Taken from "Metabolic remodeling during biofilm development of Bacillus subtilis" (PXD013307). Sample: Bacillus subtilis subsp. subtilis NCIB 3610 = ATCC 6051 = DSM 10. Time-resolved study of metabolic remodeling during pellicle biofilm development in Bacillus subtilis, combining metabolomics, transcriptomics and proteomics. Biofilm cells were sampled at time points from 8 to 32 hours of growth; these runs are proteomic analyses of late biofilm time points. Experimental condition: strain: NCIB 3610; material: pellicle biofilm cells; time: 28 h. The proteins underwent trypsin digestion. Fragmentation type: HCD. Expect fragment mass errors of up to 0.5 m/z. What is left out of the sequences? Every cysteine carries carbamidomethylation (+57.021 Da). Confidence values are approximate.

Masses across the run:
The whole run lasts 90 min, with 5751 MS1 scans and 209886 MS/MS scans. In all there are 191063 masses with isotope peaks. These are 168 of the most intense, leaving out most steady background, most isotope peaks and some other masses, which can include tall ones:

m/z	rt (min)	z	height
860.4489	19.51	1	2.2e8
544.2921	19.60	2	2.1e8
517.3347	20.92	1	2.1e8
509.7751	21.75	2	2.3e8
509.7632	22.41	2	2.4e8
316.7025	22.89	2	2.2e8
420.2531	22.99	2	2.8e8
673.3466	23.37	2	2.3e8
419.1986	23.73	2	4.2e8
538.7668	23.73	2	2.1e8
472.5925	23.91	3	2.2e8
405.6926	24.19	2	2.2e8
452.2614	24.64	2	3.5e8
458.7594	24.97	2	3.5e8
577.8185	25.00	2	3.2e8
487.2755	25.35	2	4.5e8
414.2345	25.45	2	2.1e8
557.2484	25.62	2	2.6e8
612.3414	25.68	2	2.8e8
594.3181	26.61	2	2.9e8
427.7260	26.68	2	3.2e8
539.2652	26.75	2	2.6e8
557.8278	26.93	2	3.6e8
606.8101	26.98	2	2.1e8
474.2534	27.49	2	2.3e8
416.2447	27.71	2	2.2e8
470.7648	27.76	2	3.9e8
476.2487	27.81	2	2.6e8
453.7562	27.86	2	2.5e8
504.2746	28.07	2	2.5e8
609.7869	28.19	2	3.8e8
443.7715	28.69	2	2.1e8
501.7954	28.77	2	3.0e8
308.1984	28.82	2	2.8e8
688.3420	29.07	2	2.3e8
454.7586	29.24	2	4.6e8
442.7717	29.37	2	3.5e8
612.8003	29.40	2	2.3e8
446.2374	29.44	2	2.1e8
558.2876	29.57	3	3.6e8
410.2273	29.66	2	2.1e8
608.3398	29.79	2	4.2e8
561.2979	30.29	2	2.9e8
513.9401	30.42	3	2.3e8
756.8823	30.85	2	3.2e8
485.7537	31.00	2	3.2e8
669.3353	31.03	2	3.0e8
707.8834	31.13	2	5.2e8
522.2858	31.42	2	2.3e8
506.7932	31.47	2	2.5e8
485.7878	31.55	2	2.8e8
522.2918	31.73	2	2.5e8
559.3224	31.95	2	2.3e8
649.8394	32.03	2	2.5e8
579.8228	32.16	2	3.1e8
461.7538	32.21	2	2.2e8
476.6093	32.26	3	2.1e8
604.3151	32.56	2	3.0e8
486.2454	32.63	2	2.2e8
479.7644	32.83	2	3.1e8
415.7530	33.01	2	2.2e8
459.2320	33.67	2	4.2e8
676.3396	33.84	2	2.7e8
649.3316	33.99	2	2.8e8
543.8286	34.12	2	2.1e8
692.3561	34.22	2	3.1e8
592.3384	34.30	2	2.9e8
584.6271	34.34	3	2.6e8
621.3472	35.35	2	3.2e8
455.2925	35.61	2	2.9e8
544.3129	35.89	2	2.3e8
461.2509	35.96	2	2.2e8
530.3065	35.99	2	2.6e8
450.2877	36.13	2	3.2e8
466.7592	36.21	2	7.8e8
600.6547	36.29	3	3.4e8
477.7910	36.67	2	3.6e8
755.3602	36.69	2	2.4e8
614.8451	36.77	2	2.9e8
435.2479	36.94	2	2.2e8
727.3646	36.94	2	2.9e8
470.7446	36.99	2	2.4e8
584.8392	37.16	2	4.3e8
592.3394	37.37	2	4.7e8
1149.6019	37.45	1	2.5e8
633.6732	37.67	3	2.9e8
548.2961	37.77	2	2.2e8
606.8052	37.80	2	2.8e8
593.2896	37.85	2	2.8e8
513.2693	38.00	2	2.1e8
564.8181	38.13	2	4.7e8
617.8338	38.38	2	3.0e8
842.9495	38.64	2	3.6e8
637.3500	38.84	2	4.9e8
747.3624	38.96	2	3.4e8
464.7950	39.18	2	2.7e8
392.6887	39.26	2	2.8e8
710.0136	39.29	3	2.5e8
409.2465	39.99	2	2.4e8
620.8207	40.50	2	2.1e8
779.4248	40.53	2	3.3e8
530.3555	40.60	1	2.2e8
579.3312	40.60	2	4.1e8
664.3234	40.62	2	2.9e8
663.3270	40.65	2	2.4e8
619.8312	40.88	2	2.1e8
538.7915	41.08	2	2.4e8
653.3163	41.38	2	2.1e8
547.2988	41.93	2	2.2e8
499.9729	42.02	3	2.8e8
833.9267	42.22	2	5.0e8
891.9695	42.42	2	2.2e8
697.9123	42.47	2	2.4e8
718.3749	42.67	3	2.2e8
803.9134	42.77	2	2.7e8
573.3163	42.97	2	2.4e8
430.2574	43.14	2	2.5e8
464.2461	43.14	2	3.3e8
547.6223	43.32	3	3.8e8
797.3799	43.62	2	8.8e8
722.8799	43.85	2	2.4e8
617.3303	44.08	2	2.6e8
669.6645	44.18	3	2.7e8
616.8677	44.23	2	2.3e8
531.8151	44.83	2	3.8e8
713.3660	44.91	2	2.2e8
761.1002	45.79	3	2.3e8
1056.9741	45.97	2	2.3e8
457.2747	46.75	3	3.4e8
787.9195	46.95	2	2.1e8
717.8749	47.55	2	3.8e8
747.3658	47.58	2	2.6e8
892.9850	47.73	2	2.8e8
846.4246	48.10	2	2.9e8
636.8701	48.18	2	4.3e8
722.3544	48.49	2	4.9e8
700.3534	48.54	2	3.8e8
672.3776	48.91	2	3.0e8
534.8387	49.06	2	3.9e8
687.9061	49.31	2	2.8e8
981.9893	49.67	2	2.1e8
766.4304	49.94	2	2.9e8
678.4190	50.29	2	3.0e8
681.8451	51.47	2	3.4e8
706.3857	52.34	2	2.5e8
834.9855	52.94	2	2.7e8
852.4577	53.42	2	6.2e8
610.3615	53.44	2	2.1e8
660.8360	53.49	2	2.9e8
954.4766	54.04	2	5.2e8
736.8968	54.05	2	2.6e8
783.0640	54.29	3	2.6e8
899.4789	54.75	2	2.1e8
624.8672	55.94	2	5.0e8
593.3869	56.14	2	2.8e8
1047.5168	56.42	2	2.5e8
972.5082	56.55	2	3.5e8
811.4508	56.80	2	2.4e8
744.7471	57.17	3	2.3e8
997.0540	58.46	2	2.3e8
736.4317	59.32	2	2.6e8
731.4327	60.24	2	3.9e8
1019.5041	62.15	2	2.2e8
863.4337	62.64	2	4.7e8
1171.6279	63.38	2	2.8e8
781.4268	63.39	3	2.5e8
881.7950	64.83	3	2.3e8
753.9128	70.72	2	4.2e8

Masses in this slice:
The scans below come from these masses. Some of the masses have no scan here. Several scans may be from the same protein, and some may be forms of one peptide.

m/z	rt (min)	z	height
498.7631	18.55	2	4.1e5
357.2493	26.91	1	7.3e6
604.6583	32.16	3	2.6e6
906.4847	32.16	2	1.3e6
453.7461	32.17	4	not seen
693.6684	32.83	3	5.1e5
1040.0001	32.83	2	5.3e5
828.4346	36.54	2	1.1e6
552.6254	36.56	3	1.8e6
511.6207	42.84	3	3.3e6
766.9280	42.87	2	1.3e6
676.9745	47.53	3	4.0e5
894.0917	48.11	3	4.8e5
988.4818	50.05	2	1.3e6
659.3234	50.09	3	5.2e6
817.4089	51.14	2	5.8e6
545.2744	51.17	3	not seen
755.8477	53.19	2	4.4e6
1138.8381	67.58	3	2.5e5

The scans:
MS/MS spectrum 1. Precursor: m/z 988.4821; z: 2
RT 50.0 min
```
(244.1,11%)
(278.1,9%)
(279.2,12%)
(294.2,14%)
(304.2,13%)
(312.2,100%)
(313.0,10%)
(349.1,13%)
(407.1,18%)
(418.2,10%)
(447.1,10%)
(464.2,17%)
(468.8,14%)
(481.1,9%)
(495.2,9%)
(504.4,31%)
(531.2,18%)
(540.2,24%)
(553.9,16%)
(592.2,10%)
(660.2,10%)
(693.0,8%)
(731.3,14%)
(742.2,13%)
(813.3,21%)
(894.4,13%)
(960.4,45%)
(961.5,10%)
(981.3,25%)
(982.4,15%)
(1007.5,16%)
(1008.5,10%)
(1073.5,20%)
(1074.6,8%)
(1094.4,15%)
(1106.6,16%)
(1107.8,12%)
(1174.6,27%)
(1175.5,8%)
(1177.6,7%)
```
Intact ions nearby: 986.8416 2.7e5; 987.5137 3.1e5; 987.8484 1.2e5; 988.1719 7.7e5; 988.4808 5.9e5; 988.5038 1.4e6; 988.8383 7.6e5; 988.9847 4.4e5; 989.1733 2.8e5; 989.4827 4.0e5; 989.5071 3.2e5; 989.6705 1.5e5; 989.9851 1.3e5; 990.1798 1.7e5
Top hit: ANYDQPLTIFASDIDHR
P(correct): 99%
Protein: Putative RNA methyltransferase YpsC (ypsC, P50840)
Ion assignments: y2 312.2; y4 540.2; y6 742.2; y7 813.3; y8 960.4; y9 1073.5; y10 1174.6; y12++ 693.0; b3 349.1; b4 464.2; b5 592.2; y2-H2O 294.2; b4-NH3 447.1; y8 M+1 961.5; y9 M+1 1074.6; y10 M+1 1175.5

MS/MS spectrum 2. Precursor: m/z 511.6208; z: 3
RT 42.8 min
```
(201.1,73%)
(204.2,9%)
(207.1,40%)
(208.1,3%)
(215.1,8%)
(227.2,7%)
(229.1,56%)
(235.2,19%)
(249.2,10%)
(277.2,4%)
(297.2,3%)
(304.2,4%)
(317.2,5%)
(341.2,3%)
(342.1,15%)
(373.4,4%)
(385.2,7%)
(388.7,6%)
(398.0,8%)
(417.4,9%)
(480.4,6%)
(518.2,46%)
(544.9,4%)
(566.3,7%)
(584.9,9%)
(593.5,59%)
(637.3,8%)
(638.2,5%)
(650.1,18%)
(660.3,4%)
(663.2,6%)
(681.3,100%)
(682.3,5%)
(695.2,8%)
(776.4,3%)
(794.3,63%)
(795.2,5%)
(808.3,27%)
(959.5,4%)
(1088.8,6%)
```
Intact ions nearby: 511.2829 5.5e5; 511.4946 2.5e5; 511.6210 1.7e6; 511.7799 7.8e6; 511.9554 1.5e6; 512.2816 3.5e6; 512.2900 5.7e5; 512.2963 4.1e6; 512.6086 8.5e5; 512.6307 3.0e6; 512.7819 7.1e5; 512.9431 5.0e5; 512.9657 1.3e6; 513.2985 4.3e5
Top hit: SFIPENGKFPVIGK
P(correct): 99%
Protein: Putative RNA methyltransferase YpsC (ypsC, P50840)
Ion assignments: y2 204.2; y3 317.2; y9 959.5; y9++ 480.4; y10 1088.8; y10++ 544.9; y11++ 593.5; y12++ 650.1; b2 235.2; b7++ 373.4; a2 207.1; a4 417.4

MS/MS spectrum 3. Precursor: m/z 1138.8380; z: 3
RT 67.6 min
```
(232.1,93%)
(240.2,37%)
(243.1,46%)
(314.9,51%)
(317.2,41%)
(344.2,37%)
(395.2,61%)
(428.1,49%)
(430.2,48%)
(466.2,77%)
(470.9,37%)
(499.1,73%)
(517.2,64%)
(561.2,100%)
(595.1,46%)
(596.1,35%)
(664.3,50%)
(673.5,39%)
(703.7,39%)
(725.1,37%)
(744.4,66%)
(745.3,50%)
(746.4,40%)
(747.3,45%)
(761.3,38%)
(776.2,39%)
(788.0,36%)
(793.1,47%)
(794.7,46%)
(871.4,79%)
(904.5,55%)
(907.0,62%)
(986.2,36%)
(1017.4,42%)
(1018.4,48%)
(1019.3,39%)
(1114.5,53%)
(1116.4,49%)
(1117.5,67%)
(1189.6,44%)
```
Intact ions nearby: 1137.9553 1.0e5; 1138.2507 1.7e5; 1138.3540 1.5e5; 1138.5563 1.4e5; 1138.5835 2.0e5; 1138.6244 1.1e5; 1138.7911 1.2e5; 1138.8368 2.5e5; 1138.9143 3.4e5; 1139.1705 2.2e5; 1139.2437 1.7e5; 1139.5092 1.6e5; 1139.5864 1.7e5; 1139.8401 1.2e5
Top hit: EMGQAFEPLDTWSVYMLTSNENFEEAYGR
P(correct): 90%
Protein: Putative RNA methyltransferase YpsC (ypsC, P50840)
Ion assignments: y2 232.1; y3 395.2; y4 466.2; y7 871.4; y9 1114.5; b5 517.2; b6 664.3; b4-H2O 428.1; b5-H2O 499.1

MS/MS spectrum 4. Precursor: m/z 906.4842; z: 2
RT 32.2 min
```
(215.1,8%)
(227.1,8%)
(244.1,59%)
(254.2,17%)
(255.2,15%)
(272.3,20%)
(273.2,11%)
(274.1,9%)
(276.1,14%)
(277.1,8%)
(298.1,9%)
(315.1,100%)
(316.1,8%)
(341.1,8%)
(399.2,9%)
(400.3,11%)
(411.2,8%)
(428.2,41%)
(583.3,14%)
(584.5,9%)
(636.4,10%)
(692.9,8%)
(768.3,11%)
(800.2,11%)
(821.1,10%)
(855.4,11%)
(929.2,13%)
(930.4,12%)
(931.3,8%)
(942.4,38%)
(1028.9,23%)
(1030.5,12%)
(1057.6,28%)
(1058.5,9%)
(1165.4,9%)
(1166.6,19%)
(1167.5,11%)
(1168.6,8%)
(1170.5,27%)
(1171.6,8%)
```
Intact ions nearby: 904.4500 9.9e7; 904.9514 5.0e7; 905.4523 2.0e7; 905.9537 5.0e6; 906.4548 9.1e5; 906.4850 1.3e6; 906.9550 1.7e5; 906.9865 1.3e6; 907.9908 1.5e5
Top hit: DQALITLDSSGTGLHKR
P(correct): 99%
Protein: Putative RNA methyltransferase YpsC (ypsC, P50840)
Ion assignments: y7 768.3; y8 855.4; y9 942.4; y10 1057.6; y11 1170.5; y12++ 636.4; y13++ 692.9; b2 244.1; b3 315.1; b4 428.2; b2-NH3 227.1; b3-NH3 298.1; b4-NH3 411.2; a4 400.3; y10 M+1 1058.5; y11 M+1 1171.6

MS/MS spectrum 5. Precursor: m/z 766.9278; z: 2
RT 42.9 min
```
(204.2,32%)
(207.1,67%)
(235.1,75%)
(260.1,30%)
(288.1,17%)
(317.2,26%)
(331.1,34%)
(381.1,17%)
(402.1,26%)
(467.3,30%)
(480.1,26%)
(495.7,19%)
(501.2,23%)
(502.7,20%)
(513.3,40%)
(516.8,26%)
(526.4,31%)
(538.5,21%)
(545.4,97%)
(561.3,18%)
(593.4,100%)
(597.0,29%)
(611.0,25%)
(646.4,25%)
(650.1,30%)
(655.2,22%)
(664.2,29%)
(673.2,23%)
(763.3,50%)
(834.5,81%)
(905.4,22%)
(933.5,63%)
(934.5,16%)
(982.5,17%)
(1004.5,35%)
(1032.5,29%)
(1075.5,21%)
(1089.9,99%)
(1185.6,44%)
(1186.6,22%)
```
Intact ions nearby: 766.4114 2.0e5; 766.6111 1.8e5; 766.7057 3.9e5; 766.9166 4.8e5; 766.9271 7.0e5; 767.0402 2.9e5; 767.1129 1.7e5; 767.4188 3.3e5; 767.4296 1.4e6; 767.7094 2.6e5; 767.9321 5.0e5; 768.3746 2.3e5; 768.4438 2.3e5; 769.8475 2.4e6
The same neutral mass as scan 2, in a different charge state and at about the same time. The peaks in common include that scan's b2, y2, y3, y11++ and y12++.
Top hit: SFIPENGKFPVIGK
P(correct): 90%
Protein: Putative RNA methyltransferase YpsC (ypsC, P50840)
Ion assignments: y2 204.2; y3 317.2; y5 513.3; y11 1185.6; y11++ 593.4; y12++ 650.1; b2 235.1; a2 207.1; y11 M+1 1186.6

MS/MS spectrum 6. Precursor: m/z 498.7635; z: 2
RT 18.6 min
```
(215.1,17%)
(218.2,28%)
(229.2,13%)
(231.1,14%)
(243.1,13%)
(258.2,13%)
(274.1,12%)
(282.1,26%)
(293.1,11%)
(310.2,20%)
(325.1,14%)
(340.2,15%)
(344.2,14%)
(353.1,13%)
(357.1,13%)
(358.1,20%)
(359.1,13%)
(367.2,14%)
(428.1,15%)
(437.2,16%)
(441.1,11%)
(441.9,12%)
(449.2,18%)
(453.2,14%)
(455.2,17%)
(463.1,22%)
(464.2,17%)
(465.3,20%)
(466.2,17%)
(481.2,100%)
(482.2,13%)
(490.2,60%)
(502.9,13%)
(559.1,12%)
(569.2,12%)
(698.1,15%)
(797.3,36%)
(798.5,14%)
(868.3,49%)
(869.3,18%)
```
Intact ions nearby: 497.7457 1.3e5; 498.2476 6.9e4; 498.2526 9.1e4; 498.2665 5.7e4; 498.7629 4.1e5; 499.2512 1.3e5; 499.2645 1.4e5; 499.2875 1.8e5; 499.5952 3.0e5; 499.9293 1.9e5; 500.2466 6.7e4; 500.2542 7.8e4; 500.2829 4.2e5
Top hit: KAVEQMYK
P(correct): 99%
Protein: Putative RNA methyltransferase YpsC (ypsC, P50840)
Ion assignments: y2 310.2; y3 441.1; y4 569.2; y5 698.1; y6 797.3; y7 868.3; b4 428.1; b3-NH3 282.1; y6 M+1 798.5; y7 M+1 869.3

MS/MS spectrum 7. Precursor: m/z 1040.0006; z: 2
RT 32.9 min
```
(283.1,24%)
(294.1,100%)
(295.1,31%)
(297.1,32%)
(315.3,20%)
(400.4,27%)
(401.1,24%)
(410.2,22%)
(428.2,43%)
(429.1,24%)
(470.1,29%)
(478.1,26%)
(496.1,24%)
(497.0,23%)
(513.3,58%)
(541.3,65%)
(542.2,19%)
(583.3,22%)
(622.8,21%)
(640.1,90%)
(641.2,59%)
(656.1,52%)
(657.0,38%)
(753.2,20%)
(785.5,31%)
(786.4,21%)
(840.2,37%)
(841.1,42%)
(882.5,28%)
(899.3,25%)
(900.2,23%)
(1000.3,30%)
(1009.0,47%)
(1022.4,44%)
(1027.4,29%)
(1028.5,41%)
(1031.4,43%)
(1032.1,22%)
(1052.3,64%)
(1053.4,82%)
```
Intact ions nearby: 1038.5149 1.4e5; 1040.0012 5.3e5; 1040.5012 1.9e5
Top hit: KGEIIDENQPDSIGSSDFK
P(correct): 99%
Protein: Response regulator aspartate phosphatase I (rapI, P96649)
Ion assignments: y2 294.1; y4 496.1; y5 583.3; y6 640.1; y7 753.2; y8 840.2; y10 1052.3; b3 315.3; b4 428.2; b5 541.3; b6 656.1; b7 785.5; b8 899.3; b9 1027.4; b3-H2O 297.1; b4-H2O 410.2; b8-NH3 882.5; y4-H2O or y9++ 478.1; b5 M+1 542.2

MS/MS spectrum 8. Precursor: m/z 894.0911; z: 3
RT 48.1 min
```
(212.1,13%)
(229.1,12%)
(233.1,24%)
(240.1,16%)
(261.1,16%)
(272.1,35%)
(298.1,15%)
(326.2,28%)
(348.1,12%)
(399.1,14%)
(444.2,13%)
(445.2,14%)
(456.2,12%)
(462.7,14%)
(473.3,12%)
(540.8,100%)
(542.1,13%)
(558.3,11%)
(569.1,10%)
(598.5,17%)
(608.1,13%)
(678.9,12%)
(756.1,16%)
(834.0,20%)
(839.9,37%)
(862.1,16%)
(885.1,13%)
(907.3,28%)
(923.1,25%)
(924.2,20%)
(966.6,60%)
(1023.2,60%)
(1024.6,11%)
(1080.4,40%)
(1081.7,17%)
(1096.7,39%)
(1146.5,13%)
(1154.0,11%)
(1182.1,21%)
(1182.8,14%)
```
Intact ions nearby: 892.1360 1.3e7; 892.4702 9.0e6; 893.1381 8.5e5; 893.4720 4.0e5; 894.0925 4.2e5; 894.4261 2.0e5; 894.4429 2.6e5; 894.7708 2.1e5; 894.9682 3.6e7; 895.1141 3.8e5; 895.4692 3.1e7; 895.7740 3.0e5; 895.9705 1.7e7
Top hit: YPGGNFLSGYNWEDGVGPVENRPR
P(correct): 99%
Protein: Intracellular exo-alpha-(1->5)-L-arabinofuranosidase 1 (abfA, P94531)
Ion assignments: y2 272.1; y8++ 462.7; y10 1080.4; y10++ 540.8; y11++ 598.5; y13++ 756.1; y16++ 923.1; y17++ 966.6; y19++ 1096.7; y20++ 1154.0; y21++ 1182.1; y23+++ 839.9; b2 261.1; b12++ 678.9; a2 233.1; a6 608.1; b17++ or y8-NH3 907.3; y18++ or y9 1023.2

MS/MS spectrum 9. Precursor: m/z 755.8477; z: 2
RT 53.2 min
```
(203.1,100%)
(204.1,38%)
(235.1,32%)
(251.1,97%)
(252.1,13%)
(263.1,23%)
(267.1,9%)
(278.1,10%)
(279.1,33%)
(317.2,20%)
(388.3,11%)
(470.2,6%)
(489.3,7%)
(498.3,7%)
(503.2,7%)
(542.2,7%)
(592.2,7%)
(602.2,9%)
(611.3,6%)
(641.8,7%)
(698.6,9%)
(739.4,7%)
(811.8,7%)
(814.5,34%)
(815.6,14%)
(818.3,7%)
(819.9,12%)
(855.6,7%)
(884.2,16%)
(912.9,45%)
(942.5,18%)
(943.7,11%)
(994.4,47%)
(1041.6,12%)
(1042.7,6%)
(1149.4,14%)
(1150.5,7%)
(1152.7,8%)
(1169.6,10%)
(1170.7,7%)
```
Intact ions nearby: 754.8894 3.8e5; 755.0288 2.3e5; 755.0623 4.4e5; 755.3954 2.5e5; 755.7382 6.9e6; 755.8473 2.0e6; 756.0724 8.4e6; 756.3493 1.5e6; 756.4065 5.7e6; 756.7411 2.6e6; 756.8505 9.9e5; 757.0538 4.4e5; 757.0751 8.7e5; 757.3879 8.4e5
Top hit: DFVSEDWEWIGK
P(correct): 99%
Protein: Putative RNA methyltransferase YpsC (ypsC, P50840)
Ion assignments: y3 317.2; y4 503.2; y6 818.3; y9 1149.4; y11++ 698.6; b2 263.1; a2 235.1; y9 M+1 1150.5

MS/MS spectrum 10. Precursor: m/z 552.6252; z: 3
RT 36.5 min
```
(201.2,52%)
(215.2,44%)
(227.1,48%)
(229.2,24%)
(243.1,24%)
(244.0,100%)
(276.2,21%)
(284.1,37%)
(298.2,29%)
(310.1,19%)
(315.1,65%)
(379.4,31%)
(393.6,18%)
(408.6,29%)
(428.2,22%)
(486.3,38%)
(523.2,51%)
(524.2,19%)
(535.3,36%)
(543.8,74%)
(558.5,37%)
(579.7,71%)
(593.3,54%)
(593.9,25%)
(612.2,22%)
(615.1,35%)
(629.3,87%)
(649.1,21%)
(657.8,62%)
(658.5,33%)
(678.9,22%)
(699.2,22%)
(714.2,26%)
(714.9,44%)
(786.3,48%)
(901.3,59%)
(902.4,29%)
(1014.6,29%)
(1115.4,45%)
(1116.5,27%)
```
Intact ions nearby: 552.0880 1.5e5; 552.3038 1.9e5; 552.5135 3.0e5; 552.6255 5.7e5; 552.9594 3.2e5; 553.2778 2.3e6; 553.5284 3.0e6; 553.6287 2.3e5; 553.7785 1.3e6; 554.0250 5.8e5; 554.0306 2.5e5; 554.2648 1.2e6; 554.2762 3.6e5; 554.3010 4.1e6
Compared with scan 4, the neutral mass is about 156.10 Da lighter. The peaks in common include scan 4's b2, b3 and b4. Shifted by that mass: scan 4's y7 to 612.2 (y6 here), y8 to 699.2 (y7 here), y9 to 786.3 (y8 here), y10 to 901.3 (y9 here), y11 to 1014.6 (y10 here).
Top hit: DQALITLDSSGTGLHK
P(correct): 99%
Protein: Putative RNA methyltransferase YpsC (ypsC, P50840)
Ion assignments: y2 284.1; y6 612.2; y7 699.2; y8 786.3; y8++ 393.6; y9 901.3; y10 1014.6; y11 1115.4; y11++ 558.5; y12++ 615.1; b2 244.0; b3 315.1; b4 428.2; b10++ or b5-H2O 523.2; y9 M+1 902.4; y11 M+1 1116.5

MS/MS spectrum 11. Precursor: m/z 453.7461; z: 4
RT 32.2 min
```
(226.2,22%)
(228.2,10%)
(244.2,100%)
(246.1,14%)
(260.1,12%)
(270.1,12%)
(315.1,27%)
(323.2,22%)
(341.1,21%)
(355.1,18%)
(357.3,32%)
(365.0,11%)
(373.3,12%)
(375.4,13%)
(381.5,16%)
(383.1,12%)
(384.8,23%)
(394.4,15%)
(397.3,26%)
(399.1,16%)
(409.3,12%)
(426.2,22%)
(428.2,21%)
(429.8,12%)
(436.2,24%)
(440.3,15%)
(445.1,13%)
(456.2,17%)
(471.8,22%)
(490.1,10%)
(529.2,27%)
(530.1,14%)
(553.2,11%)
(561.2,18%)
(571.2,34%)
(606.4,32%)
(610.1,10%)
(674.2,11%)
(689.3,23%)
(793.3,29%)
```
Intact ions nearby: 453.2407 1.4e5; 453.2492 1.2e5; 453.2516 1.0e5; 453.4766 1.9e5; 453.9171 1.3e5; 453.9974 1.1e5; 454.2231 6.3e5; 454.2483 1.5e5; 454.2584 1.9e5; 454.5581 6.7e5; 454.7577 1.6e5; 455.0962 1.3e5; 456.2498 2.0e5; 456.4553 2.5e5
Against scan 10, this peptide measures about 156.10 Da heavier. Shared peaks include that scan's b2 and b3. Shifted by that mass, divided by the ion's charge: scan 10's y2 to 440.3 (y3 here), y8++ to 471.8 (y9++ here).
Top hit: DQALITLDSSGTGLHKR
P(correct): 99%
Protein: Putative RNA methyltransferase YpsC (ypsC, P50840)
Ion assignments: y3 440.3; y4 553.2; y9++ 471.8; y10++ 529.2; b2 244.2; b3 315.1; b4 or y8++ 428.2

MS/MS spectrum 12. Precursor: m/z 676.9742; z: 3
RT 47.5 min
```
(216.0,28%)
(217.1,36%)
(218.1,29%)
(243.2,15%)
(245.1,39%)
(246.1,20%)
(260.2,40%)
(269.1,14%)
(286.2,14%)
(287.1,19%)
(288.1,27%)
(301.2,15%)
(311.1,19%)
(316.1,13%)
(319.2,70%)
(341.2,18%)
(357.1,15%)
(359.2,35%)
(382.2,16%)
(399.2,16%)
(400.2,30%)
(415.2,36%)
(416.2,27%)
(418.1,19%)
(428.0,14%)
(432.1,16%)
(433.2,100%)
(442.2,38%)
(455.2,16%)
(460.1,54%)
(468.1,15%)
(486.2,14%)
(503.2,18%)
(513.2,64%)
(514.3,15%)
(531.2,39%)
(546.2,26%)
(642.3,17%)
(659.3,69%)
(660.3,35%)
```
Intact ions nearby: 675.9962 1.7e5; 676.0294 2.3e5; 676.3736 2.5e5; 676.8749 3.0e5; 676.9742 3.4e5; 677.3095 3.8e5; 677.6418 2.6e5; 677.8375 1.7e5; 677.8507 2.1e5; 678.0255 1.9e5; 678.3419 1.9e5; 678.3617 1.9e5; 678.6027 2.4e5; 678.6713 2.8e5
Top hit: TWCLGNEMDGPWQIGHK
P(correct): 60%
Protein: Intracellular exo-alpha-(1->5)-L-arabinofuranosidase 1 (abfA, P94531), if the peptide is right
Ion assignments: y3 341.2; b2 288.1; a2 260.2

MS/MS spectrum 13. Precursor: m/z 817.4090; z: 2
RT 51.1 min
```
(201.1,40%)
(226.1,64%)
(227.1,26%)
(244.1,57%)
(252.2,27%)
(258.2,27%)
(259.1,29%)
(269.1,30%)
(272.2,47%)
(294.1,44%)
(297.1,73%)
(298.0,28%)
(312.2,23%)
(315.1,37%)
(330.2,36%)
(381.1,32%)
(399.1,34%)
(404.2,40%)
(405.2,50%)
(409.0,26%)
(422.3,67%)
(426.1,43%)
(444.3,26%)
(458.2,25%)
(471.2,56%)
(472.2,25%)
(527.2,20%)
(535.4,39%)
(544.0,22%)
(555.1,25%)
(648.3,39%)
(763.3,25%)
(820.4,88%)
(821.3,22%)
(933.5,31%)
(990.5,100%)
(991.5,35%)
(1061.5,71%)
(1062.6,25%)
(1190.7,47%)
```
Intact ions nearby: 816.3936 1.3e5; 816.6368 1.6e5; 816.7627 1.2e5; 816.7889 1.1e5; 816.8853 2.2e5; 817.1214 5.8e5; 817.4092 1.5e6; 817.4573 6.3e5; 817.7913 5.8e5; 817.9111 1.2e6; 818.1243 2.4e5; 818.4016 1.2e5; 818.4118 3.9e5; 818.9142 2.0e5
Top hit: ENAEEAGLGDLIQFK
P(correct): 99%
Protein: Putative RNA methyltransferase YpsC (ypsC, P50840)
Ion assignments: y2 294.1; y3 422.3; y4 535.4; y5 648.3; y6 763.3; y7 820.4; y8 933.5; y9 990.5; y10 1061.5; y11 1190.7; b2 244.1; b3 315.1; b4 444.3; y3-H2O 404.2; y8-H2O++ 458.2; b2-H2O 226.1; b3-H2O 297.1; b4-H2O 426.1; b5-H2O 555.1; y7 M+1 821.3; y9 M+1 991.5; y10 M+1 1062.6

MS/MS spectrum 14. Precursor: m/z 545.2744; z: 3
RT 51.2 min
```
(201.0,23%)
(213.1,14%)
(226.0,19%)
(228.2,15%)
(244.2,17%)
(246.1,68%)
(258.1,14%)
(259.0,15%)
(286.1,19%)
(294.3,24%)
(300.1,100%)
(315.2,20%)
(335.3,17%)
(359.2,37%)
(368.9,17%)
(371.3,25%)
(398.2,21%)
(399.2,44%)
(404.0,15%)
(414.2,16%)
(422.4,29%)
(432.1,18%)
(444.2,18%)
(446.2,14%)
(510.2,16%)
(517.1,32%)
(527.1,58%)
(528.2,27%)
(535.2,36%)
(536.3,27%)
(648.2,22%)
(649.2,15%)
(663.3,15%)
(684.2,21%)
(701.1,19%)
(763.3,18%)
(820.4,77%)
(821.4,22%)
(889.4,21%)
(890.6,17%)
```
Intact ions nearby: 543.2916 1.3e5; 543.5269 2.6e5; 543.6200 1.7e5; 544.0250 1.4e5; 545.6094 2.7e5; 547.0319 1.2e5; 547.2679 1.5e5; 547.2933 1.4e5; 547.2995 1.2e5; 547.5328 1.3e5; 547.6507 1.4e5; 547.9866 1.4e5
The same neutral mass as scan 13, at another charge and at about the same time. Recurring here: that scan's b3, b4, y2, y3, y4, y5, y6 and y7.
Top hit: ENAEEAGLGDLIQFK
P(correct): 99%
Protein: Putative RNA methyltransferase YpsC (ypsC, P50840)
Ion assignments: y2 294.3; y3 422.4; y4 535.2; y5 648.2; y6 763.3; y7 820.4; b2 244.2; b3 315.2; b4 444.2; b7 701.1; b2-H2O 226.0; y7 M+1 821.4

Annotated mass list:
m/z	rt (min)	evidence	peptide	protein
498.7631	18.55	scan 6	KAVEQMYK	ypsC
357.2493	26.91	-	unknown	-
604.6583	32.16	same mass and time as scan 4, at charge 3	DQALITLDSSGTGLHKR	ypsC
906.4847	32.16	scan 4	DQALITLDSSGTGLHKR	ypsC
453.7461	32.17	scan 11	DQALITLDSSGTGLHKR	ypsC
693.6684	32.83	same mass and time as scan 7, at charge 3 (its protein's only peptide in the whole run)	KGEIIDENQPDSIGSSDFK	rapI (rests on one peptide)
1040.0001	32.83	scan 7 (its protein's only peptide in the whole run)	KGEIIDENQPDSIGSSDFK	rapI (rests on one peptide)
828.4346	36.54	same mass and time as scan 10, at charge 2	DQALITLDSSGTGLHK	ypsC
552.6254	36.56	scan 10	DQALITLDSSGTGLHK	ypsC
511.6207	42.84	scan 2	SFIPENGKFPVIGK	ypsC
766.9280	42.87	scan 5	SFIPENGKFPVIGK	ypsC
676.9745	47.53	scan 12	TWCLGNEMDGPWQIGHK (uncertain)	abfA, if the peptide is right
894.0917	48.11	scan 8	YPGGNFLSGYNWEDGVGPVENRPR	abfA
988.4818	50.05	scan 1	ANYDQPLTIFASDIDHR	ypsC
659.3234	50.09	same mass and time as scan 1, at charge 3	ANYDQPLTIFASDIDHR	ypsC
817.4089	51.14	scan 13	ENAEEAGLGDLIQFK	ypsC
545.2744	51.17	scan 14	ENAEEAGLGDLIQFK	ypsC
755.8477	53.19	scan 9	DFVSEDWEWIGK	ypsC
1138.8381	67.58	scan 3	EMGQAFEPLDTWSVYMLTSNENFEEAYGR	ypsC

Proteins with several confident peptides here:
- Scans 1, 2, 3, 4, 5, 6, 9, 10, 11, 13 and 14: 8 peptides of Putative RNA methyltransferase YpsC (ypsC, P50840). These scans cover residues 84-97, 148-164, 223-234, 248-264, 271-285 and 315-351 of its 385 residues.